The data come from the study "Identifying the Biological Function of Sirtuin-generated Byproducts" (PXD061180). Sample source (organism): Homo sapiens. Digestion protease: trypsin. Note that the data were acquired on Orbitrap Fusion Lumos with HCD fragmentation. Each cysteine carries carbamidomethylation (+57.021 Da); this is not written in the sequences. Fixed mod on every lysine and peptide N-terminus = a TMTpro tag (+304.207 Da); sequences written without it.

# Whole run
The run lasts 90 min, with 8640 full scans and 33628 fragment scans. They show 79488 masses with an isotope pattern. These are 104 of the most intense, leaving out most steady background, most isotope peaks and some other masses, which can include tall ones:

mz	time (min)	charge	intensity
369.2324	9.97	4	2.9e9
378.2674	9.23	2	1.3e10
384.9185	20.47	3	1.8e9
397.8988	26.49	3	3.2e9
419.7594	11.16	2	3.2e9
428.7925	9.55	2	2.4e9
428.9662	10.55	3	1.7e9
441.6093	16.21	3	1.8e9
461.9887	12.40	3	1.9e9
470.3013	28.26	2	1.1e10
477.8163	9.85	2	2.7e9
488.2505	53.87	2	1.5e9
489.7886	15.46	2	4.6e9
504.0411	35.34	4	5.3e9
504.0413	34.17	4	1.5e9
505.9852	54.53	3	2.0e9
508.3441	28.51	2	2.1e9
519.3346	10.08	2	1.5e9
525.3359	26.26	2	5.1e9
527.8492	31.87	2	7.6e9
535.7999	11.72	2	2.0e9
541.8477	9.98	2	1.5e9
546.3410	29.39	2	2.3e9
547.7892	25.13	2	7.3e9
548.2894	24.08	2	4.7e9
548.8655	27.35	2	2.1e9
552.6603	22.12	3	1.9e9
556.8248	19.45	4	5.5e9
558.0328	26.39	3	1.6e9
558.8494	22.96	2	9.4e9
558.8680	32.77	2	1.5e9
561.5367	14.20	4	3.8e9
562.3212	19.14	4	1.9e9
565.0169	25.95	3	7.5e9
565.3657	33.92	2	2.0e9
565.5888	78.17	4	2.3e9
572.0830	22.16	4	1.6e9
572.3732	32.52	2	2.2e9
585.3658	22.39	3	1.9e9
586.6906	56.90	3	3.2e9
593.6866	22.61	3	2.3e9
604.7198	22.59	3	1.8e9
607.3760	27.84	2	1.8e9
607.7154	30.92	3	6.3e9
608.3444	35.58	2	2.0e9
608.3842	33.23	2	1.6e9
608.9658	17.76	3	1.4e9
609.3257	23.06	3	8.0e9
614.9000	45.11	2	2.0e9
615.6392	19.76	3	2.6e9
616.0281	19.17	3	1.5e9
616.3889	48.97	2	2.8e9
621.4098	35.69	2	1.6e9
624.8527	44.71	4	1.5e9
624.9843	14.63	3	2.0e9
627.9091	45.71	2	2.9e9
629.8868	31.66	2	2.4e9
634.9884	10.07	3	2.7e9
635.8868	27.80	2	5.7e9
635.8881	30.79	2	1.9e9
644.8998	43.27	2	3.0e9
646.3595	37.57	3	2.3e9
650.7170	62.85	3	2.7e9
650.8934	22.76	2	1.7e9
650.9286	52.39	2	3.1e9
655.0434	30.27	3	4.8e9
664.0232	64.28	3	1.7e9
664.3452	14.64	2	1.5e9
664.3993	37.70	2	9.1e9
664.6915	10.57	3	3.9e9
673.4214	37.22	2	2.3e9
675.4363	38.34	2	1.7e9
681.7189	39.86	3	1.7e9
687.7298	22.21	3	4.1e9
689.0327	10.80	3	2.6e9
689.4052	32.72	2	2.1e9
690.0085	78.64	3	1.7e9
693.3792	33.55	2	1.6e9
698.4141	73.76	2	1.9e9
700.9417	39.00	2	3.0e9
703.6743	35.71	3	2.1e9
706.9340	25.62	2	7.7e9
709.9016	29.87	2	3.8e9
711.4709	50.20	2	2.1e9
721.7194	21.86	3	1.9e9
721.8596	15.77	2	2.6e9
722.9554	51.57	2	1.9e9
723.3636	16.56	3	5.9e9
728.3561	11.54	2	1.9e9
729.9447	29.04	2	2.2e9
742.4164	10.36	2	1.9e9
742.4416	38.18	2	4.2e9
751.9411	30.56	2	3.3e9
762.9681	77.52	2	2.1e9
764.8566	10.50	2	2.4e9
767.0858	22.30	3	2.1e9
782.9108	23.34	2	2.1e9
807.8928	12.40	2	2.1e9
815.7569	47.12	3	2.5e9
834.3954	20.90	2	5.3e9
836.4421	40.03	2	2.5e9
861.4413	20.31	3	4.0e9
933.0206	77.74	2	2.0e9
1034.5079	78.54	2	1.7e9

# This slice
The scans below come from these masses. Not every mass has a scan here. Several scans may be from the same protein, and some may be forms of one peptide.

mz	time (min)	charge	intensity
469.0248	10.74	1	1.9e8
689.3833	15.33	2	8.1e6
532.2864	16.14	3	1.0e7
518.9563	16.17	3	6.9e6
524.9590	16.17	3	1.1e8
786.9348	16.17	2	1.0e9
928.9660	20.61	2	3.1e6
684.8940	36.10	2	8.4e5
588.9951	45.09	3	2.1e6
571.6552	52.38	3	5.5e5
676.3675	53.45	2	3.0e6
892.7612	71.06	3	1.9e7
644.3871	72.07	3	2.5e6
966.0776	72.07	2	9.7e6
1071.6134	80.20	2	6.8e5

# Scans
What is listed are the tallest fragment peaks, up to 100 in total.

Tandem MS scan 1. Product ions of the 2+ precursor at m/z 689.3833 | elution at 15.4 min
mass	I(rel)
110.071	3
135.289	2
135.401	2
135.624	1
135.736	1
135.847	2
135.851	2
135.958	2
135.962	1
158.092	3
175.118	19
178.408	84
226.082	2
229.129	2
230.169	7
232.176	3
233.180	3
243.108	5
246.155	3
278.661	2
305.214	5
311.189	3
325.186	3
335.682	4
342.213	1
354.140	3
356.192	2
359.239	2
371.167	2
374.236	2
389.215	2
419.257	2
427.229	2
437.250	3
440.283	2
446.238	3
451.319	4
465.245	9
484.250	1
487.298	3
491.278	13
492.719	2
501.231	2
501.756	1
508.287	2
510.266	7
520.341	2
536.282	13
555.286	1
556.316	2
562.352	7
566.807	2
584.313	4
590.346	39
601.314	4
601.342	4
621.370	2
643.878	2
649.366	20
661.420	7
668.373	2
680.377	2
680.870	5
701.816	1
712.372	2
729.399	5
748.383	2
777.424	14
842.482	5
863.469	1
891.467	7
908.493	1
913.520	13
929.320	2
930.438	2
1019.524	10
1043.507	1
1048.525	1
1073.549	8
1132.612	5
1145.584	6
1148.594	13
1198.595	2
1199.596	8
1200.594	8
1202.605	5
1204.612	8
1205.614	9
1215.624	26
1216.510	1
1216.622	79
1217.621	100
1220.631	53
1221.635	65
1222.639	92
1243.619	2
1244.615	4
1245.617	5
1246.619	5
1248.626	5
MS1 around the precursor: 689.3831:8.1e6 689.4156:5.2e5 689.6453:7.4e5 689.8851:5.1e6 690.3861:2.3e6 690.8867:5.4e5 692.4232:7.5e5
What each peak is: 175.12 y1 +R | 246.16 y2 +A | 359.24 y3 +L | 487.30 y4 +Q | 601.34 y5 +N | 729.40 y6 +Q | 842.48 y7 +I | 913.52 y8 +A | 465.25 b1 +C | 536.28 b2 +A | 649.37 b3 +I | 777.42 b4 +Q | 891.47 b5 +N | 1019.52 b6 +Q | 1132.61 b7 +L | 158.09 y1-NH3 | 229.13 y2-NH3 | 342.21 y3-NH3 | 584.31 y5-NH3 | 712.37 y6-NH3 | 437.25 a1 | 508.29 a2 | 621.37 a3 | 863.47 a5 | 680.38 parent-H2O²⁺ | 680.87 parent-NH3²⁺ | 305.21 intact tag
Best hit: CAIQNQLAR
How sure: firm, 99%
Could also be: nothing close

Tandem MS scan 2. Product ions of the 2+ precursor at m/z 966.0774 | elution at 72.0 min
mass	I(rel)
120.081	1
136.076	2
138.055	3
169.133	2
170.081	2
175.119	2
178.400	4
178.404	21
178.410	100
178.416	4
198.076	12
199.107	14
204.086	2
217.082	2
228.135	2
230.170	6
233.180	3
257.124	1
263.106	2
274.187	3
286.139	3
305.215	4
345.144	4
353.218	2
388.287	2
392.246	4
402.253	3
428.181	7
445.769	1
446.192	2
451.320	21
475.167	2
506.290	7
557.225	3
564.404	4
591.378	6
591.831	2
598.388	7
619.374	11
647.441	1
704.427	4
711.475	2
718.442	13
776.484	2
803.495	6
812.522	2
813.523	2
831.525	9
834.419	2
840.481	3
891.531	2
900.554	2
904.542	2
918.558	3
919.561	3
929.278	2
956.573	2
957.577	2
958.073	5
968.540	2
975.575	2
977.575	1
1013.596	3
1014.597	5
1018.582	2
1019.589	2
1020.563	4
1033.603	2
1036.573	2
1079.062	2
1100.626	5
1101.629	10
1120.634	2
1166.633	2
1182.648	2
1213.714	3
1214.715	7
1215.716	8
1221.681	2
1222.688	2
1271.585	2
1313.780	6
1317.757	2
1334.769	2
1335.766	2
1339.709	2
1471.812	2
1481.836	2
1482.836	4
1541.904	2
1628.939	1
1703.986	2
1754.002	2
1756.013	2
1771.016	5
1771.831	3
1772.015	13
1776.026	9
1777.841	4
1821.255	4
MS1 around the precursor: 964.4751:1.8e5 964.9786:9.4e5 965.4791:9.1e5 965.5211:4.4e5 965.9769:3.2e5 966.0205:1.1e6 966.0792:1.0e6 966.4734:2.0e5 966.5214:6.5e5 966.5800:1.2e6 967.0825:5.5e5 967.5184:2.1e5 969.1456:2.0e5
What each peak is: 451.32 y1 +K | 598.39 y2 +F | 711.48 y3 +L | 812.52 y4 +T | 956.57 y6 +GS | 1013.60 y7 +G | 1100.63 y8 +S | 1213.71 y9 +L | 392.25 b1 +S | 506.29 b2 +N | 619.37 b3 +I | 718.44 b4 +V | 831.53 b5 +L | 918.56 b6 +S | 975.58 b7 +G | 704.43 y11-H2O²⁺ | 813.52 b5-H2O | 900.55 b6-H2O | 1014.60 b8-H2O | 1101.63 b9-H2O | 591.38 a3 | 120.08 Imm-F | 305.22 intact tag
Best hit: SNIVLSGGSTLFK
How sure: firm, 99%
Could also be: nothing close

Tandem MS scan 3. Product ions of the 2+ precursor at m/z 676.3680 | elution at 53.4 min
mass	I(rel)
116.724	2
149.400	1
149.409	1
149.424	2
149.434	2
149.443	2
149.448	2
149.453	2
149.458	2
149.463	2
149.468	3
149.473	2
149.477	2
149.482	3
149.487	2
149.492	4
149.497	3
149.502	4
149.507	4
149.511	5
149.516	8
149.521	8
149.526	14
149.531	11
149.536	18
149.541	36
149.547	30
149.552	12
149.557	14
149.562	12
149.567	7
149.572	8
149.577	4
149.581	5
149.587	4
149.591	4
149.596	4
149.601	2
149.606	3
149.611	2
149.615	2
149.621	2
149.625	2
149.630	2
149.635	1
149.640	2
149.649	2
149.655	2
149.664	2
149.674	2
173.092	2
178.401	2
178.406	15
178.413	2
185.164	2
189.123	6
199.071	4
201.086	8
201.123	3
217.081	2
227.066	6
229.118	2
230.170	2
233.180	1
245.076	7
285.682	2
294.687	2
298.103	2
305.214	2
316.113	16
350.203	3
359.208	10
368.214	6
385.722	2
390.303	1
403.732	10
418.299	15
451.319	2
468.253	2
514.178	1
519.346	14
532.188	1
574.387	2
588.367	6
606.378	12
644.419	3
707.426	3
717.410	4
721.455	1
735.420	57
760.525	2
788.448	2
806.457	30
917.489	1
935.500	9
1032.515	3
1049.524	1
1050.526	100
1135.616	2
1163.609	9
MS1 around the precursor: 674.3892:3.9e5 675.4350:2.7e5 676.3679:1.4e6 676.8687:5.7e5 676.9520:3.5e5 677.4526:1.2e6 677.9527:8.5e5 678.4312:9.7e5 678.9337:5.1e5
What each peak is: 189.12 y2 +VA | 418.30 b1 +I | 519.35 b2 +T | 606.38 b3 +S | 735.42 b4 +E | 806.46 b5 +A | 935.50 b6 +E | 1050.53 b7 +D | 1163.61 b8 +L | 588.37 b3-H2O | 717.41 b4-H2O | 788.45 b5-H2O | 917.49 b6-H2O | 1032.52 b7-H2O | 390.30 a1 | 707.43 a4 | 1135.62 a8 | 173.09 int. EA-CO | 199.07 int. SE-H2O | 201.09 int. EA | 201.12 int. DL-CO | 217.08 int. SE | 227.07 int. ED-H2O | 229.12 int. DL | 245.08 int. ED | 298.10 int. AED-H2O | 316.11 int. AED | 305.21 intact tag
Best hit: ITSEAEDLVA
How sure: firm, 99%
Could also be: nothing close

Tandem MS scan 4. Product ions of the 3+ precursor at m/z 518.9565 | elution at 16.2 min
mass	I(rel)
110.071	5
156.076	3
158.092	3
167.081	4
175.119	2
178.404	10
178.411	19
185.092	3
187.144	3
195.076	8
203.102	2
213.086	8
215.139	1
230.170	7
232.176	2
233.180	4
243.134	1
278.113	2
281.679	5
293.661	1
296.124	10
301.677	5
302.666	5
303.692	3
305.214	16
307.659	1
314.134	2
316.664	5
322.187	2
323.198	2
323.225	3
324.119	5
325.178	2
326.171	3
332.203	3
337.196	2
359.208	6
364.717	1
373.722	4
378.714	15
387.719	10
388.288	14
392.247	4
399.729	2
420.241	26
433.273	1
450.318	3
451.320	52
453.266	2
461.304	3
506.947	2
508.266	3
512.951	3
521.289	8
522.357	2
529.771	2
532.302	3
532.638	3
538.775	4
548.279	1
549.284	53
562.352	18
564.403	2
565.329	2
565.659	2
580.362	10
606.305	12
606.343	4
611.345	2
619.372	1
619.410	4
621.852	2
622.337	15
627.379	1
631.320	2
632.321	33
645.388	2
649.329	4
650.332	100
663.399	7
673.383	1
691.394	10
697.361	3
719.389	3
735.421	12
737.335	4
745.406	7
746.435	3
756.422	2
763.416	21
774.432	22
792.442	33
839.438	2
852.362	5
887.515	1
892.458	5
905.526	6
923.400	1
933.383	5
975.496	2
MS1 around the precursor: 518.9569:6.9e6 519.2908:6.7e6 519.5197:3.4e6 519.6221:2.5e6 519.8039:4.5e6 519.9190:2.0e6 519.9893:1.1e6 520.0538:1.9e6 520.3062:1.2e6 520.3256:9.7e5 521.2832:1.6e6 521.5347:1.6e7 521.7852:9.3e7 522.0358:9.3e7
What each peak is: 451.32 y1 +K | 580.36 y2 +E | 663.40 y3 +T(-18.01) | 332.20 y3²⁺ | 792.44 y4 +E | 905.53 y5 +L | 453.27 y5²⁺ | 420.24 b1 +D | 549.28 b2 +E | 650.33 b3 +T | 763.42 b4 +L | 892.46 b5 +E | 975.50 b6 +T(-18.01) | 562.35 y2-H2O | 281.68 y2-H2O²⁺ | 645.39 y3-H2O | 323.20 y3-H2O²⁺ | 774.43 y4-H2O | 387.72 y4-H2O²⁺ | 887.52 y5-H2O | 632.32 b3-H2O | 745.41 b4-H2O | 392.25 a1 | 521.29 a2 | 622.34 a3 | 735.42 a4 | 512.95 parent-H2O³⁺ | 185.09 int. ET(-18.01)-CO | 187.14 int. TL-CO | 195.08 int. ET(-18.01)-H2O | 213.09 int. ET(-18.01) | 215.14 int. TL | 243.13 int. LE | 326.17 int. LET(-18.01) | 305.21 intact tag
Best hit: DETLET(-18.01)EK
How sure: fair, 80%
Could also be: DETLETE(-18.01)K, speculative, 10%
Too few site-determining ions to place the modification firmly.

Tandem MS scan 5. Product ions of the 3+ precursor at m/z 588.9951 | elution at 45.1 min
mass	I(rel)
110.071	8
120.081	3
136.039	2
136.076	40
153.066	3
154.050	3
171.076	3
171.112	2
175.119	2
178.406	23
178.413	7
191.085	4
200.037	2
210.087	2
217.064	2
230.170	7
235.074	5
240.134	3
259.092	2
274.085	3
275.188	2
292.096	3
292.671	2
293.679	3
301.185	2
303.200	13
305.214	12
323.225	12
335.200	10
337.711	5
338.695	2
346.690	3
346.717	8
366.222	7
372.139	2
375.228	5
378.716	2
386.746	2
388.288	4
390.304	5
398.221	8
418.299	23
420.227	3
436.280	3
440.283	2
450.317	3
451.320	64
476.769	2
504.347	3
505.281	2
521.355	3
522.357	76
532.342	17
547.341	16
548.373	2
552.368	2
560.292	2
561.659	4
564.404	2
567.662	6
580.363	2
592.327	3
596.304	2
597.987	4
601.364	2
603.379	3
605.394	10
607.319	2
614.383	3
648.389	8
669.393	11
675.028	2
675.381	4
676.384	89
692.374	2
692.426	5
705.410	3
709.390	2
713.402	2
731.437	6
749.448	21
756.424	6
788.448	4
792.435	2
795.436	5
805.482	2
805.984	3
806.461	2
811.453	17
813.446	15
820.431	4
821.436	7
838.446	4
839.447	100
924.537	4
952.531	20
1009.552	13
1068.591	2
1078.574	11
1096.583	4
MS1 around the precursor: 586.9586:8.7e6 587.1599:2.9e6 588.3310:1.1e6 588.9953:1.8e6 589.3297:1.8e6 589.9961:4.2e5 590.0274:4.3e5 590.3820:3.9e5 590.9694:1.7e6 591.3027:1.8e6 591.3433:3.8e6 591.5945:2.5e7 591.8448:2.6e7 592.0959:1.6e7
What each peak is: 451.32 y1 +K | 522.36 y2 +A | 669.39 y3 +M(+15.99) | 335.20 y3²⁺ | 756.42 y4 +S | 378.72 y4²⁺ | 813.45 y5 +G | 418.30 b1 +L | 547.34 b2 +E | 676.38 b3 +E | 839.45 b4 +Y | 952.53 b5 +L | 1009.55 b6 +G | 1096.58 b7 +S | 504.35 y2-H2O | 605.39 y3-CH4SO | 303.20 y3-CH4SO²⁺ | 692.43 y4-CH4SO | 346.72 y4-CH4SO²⁺ | 749.45 y5-CH4SO | 795.44 y5-H2O | 398.22 y5-H2O²⁺ | 821.44 b4-H2O | 1078.57 b7-H2O | 390.30 a1 | 648.39 a3 | 811.45 a4 | 924.54 a5 | 1068.59 a7 | 567.66 parent-CH4SO³⁺ | 171.11 int. LG | 217.06 int. SM(+15.99)-H2O | 235.07 int. SM(+15.99) | 259.09 int. EE | 274.09 int. GSM(+15.99)-H2O | 292.10 int. GSM(+15.99) | 136.08 Imm-Y | 305.21 intact tag
Best hit: LEEYLGSM(+15.99)AK
How sure: firm, 99%
Could also be: nothing close

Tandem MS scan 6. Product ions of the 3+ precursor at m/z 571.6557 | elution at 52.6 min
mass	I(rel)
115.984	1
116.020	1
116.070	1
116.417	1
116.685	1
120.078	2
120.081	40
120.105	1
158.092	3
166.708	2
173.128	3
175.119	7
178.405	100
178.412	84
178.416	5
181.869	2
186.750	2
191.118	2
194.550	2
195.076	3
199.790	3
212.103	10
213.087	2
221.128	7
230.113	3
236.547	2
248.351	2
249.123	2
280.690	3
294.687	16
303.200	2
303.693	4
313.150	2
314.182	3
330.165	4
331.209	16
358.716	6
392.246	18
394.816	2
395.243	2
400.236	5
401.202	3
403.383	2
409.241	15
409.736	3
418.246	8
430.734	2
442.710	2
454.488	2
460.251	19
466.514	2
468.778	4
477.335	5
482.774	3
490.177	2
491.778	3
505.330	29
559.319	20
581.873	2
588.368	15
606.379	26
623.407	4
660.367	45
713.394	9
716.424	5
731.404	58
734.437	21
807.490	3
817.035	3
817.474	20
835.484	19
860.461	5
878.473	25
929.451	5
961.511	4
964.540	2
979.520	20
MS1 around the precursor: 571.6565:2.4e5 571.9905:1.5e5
What each peak is: 175.12 y1 +R | 331.21 y3 +VG | 460.25 y4 +E | 559.32 y5 +V | 660.37 y6 +T | 731.40 y7 +A | 878.47 y8 +F | 979.52 y9 +T | 392.25 b1 +S | 505.33 b2 +L | 606.38 b3 +T | 734.44 b4 +Q | 835.48 b5 +T | 158.09 y1-NH3 | 314.18 y3-NH3 | 713.39 y7-H2O | 860.46 y8-H2O | 430.73 y8-H2O²⁺ | 961.51 y9-H2O | 588.37 b3-H2O | 716.42 b4-H2O | 817.47 b5-H2O | 964.54 b6-H2O | 477.34 a2 | 807.49 a5 | 212.10 int. TQ-H2O | 221.13 int. TF-CO | 230.11 int. TQ | 249.12 int. TF | 330.17 int. TVE | 401.20 int. ATVE | 120.08 Imm-F
Best hit: SLTQTFATVEVGR
How sure: firm, 99%
Could also be: nothing close

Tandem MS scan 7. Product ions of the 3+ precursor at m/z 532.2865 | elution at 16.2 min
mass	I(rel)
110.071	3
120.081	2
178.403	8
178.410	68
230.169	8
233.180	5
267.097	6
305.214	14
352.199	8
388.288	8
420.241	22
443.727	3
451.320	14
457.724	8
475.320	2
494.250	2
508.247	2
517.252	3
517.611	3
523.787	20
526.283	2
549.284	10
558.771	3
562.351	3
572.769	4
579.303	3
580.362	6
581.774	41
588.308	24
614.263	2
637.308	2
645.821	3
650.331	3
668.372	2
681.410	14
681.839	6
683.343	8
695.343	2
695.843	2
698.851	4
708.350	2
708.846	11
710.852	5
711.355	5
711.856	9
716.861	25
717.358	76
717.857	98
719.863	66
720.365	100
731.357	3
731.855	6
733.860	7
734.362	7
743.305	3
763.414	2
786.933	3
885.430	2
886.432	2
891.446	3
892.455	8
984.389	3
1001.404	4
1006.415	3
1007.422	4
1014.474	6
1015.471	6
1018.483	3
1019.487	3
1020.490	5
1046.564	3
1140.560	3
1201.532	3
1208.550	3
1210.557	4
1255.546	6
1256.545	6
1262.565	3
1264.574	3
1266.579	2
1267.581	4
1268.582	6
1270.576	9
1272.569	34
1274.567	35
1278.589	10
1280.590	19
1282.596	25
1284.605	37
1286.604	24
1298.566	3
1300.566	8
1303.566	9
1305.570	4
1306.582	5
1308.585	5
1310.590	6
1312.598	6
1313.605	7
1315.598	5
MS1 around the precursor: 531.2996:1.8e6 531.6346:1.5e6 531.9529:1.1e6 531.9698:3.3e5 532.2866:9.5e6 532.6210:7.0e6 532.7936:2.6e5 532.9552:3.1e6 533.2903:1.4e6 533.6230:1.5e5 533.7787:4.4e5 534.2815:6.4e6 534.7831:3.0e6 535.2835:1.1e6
What each peak is: 451.32 y1 +K | 580.36 y2 +E | 681.41 y3 +T | 1046.56 y6 +TLE(+21.98) | 523.79 y6²⁺ | 588.31 y7²⁺ +E | 420.24 b1 +D | 549.28 b2 +E | 650.33 b3 +T | 763.41 b4 +L | 562.35 y2-H2O | 579.30 y7-H2O²⁺ | 526.28 parent-H2O³⁺ | 305.21 intact tag
Best hit: DETLETEK with a sodium ion in place of a proton (+21.982 Da); the site is not settled
How sure: tentative, 40%
Could also be: other, tentative, 60%

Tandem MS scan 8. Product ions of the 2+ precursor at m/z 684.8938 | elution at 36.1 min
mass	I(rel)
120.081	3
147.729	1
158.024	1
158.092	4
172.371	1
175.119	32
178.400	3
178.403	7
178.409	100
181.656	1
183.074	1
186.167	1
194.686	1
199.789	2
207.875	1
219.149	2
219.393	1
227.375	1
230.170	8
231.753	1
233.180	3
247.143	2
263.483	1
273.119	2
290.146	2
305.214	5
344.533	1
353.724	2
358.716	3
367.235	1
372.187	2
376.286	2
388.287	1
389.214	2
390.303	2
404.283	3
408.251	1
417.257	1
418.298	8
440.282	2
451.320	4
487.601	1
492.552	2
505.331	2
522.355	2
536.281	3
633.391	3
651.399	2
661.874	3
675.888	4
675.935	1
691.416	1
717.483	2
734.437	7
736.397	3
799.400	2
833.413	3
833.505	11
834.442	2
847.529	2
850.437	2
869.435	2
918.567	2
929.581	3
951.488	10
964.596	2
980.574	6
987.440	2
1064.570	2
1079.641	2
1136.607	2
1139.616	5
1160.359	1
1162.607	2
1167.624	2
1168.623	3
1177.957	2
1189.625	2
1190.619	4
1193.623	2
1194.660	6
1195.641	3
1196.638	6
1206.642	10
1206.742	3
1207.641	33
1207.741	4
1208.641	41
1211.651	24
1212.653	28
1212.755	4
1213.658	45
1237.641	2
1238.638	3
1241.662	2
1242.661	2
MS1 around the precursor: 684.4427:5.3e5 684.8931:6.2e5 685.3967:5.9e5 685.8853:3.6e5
What each peak is: 175.12 y1 +R | 290.15 y2 +D | 389.21 y3 +V | 536.28 y4 +F | 736.40 y6 +TV | 850.44 y7 +N | 951.49 y8 +T | 418.30 b1 +L | 633.39 b3 +TN | 734.44 b4 +T | 833.51 b5 +V | 980.57 b6 +F | 1079.64 b7 +V | 1194.66 b8 +D | 158.09 y1-NH3 | 273.12 y2-NH3 | 372.19 y3-NH3 | 833.41 y7-NH3 | 390.30 a1 | 675.89 parent-H2O²⁺ | 120.08 Imm-F | 305.21 intact tag
Best hit: LTNTVFVDR
How sure: firm, 99%
Could also be: nothing close

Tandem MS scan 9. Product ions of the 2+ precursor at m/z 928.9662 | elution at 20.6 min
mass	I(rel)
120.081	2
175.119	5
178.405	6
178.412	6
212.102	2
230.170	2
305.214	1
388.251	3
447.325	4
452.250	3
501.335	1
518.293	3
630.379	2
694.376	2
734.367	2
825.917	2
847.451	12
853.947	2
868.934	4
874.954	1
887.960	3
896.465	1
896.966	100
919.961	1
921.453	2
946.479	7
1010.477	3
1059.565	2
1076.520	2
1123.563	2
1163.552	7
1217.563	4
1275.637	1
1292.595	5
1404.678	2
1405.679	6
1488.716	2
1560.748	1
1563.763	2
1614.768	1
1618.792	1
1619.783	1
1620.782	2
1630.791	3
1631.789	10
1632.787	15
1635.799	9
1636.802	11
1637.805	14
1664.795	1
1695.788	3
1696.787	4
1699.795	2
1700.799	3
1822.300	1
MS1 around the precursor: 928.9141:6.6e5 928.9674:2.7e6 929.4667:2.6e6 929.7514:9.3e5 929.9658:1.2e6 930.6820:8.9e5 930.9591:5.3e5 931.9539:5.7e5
What each peak is: 175.12 y1 +R | 518.29 y4 +ETI | 734.37 y6 +SE | 847.45 y7 +I | 1076.52 y9 +ND | 1163.55 y10 +S | 1292.60 y11 +E | 1405.68 y12 +I | 452.25 b1 +M(+15.99) | 694.38 b3 +IE | 1010.48 b6 +SND | 1123.56 b7 +I | 501.34 b2-CH4SO | 630.38 b3-CH4SO | 946.48 b6-CH4SO | 1059.57 b7-CH4SO | 1275.64 b9-CH4SO | 1404.68 b10-CH4SO | 1664.80 b12-H2O | 896.97 parent-CH4SO²⁺ | 919.96 parent-H2O²⁺ | 305.21 intact tag
Best hit: M(+15.99)IESNDISEETIR
How sure: firm, 99%
Could also be: nothing close

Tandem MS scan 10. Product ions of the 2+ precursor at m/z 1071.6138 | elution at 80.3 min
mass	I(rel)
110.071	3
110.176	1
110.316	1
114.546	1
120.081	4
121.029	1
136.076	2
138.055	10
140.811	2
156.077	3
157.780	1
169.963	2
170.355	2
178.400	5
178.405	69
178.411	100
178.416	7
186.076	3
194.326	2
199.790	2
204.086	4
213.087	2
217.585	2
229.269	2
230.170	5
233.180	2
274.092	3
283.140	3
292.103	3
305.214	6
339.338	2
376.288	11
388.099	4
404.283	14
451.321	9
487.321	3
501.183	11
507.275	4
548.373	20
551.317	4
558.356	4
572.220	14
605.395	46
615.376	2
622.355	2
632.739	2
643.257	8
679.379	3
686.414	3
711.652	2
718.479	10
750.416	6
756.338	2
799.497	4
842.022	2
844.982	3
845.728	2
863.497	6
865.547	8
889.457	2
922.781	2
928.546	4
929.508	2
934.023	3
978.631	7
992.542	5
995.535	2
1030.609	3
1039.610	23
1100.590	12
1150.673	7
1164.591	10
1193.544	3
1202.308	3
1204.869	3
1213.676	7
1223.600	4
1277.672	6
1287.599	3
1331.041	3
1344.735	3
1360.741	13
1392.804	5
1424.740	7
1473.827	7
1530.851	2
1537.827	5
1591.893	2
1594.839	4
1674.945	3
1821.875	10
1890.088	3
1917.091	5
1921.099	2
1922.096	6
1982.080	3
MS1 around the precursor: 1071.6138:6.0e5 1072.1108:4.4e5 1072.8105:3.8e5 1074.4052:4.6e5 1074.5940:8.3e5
What each peak is: 451.32 y1 +K | 548.37 y2 +P | 605.40 y3 +G | 718.48 y4 +I | 865.55 y5 +F | 978.63 y6 +I | 1150.67 y8 +GD | 1392.80 y10 +LE | 1591.89 y13 +AGA | 404.28 b1 +V | 551.32 b2 +M(+15.99) | 622.36 b3 +A | 679.38 b4 +G | 750.42 b5 +A | 863.50 b6 +L | 992.54 b7 +E | 1164.59 b9 +GD | 1277.67 b10 +I | 1424.74 b11 +F | 1537.83 b12 +I | 1594.84 b13 +G | 1674.95 y14-CH4SO | 487.32 b2-CH4SO | 558.36 b3-CH4SO | 615.38 b4-CH4SO | 686.41 b5-CH4SO | 799.50 b6-CH4SO | 928.55 b7-CH4SO | 1100.59 b9-CH4SO | 1213.68 b10-CH4SO | 1360.74 b11-CH4SO | 1473.83 b12-CH4SO | 1530.85 b13-CH4SO | 376.29 a1 | 1039.61 parent-CH4SO²⁺ | 120.08 Imm-F | 305.21 intact tag
Best hit: VM(+15.99)AGALEGDIFIGPK
How sure: fair, 75%
Could also be: VM(+15.99)AGALEGDLFIGPK, speculative, 25%
These differ only by I and L, which have the same mass.

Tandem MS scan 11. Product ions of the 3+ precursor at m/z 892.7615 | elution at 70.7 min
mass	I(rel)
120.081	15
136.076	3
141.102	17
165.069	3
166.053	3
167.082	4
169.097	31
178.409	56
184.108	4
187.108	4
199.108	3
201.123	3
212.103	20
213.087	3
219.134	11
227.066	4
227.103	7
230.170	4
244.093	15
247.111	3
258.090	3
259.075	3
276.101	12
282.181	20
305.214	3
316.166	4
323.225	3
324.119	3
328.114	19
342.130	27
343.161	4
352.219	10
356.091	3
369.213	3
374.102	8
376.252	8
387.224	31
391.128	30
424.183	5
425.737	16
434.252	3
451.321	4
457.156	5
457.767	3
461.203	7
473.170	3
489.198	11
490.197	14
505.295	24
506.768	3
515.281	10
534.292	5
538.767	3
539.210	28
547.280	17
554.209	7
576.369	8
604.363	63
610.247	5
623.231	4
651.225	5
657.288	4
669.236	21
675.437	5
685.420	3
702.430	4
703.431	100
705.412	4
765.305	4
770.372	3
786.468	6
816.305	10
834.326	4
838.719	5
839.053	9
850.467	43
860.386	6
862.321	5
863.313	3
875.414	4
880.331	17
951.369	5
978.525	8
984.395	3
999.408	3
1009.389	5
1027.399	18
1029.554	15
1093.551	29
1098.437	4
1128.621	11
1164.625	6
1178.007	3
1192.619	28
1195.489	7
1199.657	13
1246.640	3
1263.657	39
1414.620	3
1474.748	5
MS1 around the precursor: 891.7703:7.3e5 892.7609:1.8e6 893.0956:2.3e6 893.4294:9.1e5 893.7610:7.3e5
What each peak is: 219.13 y2 +LS | 387.22 y4 +PA | 534.29 y5 +F | 875.41 y8 +PED | 376.25 b1 +A | 505.30 b2 +E | 604.36 b3 +V | 703.43 b4 +V | 850.47 b5 +M(+15.99) | 978.53 b6 +Q | 1093.55 b7 +D | 1192.62 b8 +V | 1263.66 b9 +A | 1474.75 b11 +PN | 201.12 y2-H2O | 369.21 y4-H2O | 685.42 b4-H2O | 786.47 b5-CH4SO | 1029.55 b7-CH4SO | 1128.62 b8-CH4SO | 1199.66 b9-CH4SO | 1246.64 b9-NH3 | 576.37 a3 | 675.44 a4 | 1164.63 a8 | 282.18 int. PAL | 316.17 int. FPA | 324.12 int. DPE-H2O | 328.11 int. PDD | 342.13 int. DPE | 343.16 int. QDV | 391.13 int. M(+15.99)QD | 424.18 int. PNPD | 457.16 int. DDPE | 489.20 int. PEDF | 490.20 int. VM(+15.99)QD | 539.21 int. PNPDD | 554.21 int. PDDPE | 657.29 int. PEDFPA | 669.24 int. PDDPED | 120.08 Imm-F | 305.21 intact tag
Best hit: AEVVM(+15.99)QDVAPNPDDPEDFPALS
How sure: firm, 99%
Could also be: nothing close

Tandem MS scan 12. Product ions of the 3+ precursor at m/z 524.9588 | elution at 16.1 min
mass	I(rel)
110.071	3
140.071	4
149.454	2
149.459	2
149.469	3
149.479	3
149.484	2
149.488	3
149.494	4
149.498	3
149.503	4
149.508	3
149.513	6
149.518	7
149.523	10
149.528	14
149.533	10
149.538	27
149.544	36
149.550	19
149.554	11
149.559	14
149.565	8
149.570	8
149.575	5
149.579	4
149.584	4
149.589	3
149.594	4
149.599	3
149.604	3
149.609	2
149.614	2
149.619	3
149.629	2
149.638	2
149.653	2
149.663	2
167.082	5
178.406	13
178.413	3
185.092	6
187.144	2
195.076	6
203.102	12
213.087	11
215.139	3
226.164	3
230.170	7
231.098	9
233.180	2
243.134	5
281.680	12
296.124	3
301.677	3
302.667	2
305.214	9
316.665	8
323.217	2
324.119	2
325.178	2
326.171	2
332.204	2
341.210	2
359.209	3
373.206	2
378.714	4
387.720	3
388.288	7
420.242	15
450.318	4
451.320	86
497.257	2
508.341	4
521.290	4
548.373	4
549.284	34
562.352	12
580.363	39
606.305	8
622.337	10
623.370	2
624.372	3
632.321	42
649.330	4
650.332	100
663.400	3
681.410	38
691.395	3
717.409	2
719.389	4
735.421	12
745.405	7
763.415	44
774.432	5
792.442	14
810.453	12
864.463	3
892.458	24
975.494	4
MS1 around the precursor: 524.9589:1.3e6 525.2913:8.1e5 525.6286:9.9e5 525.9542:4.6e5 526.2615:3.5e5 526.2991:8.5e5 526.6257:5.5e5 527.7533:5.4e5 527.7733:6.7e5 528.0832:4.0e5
What each peak is: 451.32 y1 +K | 226.16 y1²⁺ | 580.36 y2 +E | 681.41 y3 +T | 341.21 y3²⁺ | 810.45 y4 +E | 420.24 b1 +D | 549.28 b2 +E | 650.33 b3 +T | 763.42 b4 +L | 892.46 b5 +E | 562.35 y2-H2O | 281.68 y2-H2O²⁺ | 663.40 y3-H2O | 332.20 y3-H2O²⁺ | 792.44 y4-H2O | 632.32 b3-H2O | 745.41 b4-H2O | 975.49 b6-H2O | 521.29 a2 | 622.34 a3 | 735.42 a4 | 864.46 a5 | 187.14 int. TL-CO | 203.10 int. ET-CO | 213.09 int. ET-H2O | 215.14 int. TL | 231.10 int. ET | 243.13 int. LE | 305.21 intact tag
Best hit: DETLETEK
How sure: firm, 99%
Could also be: nothing close

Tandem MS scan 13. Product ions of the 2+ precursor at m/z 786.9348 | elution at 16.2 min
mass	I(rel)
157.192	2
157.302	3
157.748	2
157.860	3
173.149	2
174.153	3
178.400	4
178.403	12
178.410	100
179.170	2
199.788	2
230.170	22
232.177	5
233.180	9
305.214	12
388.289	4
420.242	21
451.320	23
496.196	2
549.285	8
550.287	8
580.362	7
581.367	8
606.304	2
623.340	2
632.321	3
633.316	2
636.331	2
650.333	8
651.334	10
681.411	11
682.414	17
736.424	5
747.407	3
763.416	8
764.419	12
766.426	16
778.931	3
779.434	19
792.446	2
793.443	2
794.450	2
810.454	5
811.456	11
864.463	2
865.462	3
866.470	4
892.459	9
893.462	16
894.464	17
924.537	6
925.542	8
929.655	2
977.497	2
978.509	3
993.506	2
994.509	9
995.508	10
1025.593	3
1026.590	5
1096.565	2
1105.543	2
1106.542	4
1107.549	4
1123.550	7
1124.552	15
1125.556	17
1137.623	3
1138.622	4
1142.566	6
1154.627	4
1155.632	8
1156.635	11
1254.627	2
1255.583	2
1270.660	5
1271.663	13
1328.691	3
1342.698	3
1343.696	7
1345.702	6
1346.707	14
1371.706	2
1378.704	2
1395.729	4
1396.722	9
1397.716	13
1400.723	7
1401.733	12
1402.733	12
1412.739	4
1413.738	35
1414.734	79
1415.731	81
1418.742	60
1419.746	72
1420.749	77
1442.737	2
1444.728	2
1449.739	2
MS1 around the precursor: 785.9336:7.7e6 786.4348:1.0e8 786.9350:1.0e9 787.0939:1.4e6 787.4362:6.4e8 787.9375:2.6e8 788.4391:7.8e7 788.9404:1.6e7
The same neutral mass as scan 12, in a different charge state and at about the same time. Recurring here: that scan's b2, b3, b4, b5, y1, y2, y3 and y4.
What each peak is: 451.32 y1 +K | 580.36 y2 +E | 681.41 y3 +T | 810.45 y4 +E | 420.24 b1 +D | 549.29 b2 +E | 650.33 b3 +T | 763.42 b4 +L | 892.46 b5 +E | 993.51 b6 +T | 792.45 y4-H2O | 632.32 b3-H2O | 864.46 a5 | 305.21 intact tag
Best hit: DETLETEK
How sure: good, 90%
Could also be: nothing close

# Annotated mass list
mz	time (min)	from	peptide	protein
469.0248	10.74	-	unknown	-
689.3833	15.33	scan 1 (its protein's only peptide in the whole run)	CAIQNQLAR	SH3BP1 (or a close relative) (rests on one peptide)
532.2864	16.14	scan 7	DETLETEK with a sodium ion in place of a proton (+21.982 Da); the site is not settled (only a guess)	ACTR1A, if the peptide is right
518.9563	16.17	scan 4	DETLET(-18.01)EK (site uncertain)	ACTR1A
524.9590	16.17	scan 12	DETLETEK	ACTR1A
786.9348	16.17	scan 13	DETLETEK	ACTR1A
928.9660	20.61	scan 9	M(+15.99)IESNDISEETIR	CLIP2
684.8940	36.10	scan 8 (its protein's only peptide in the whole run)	LTNTVFVDR	SRSF11 (rests on one peptide)
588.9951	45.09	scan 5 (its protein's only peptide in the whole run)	LEEYLGSM(+15.99)AK	EXOC7 (rests on one peptide)
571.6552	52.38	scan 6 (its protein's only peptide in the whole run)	SLTQTFATVEVGR	DNTTIP2 (rests on one peptide)
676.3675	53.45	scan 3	ITSEAEDLVA	PSME3
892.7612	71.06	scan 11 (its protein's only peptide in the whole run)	AEVVM(+15.99)QDVAPNPDDPEDFPALS	HABP4 (rests on one peptide)
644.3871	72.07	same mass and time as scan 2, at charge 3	SNIVLSGGSTLFK	ACTR1A
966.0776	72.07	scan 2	SNIVLSGGSTLFK	ACTR1A
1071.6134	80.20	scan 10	VM(+15.99)AGALEGDIFIGPK (I or L uncertain)	ACTR1A (or a close relative)

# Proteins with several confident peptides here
- Scans 2, 4, 10, 12 and 13: 3 peptides of Alpha-centractin (ACTR1A, P61163). These scans cover residues 47-61, 231-238 and 296-308 of its 376 residues. 1 of the peptides could also come from a close relative. Scan 7 may belong here too.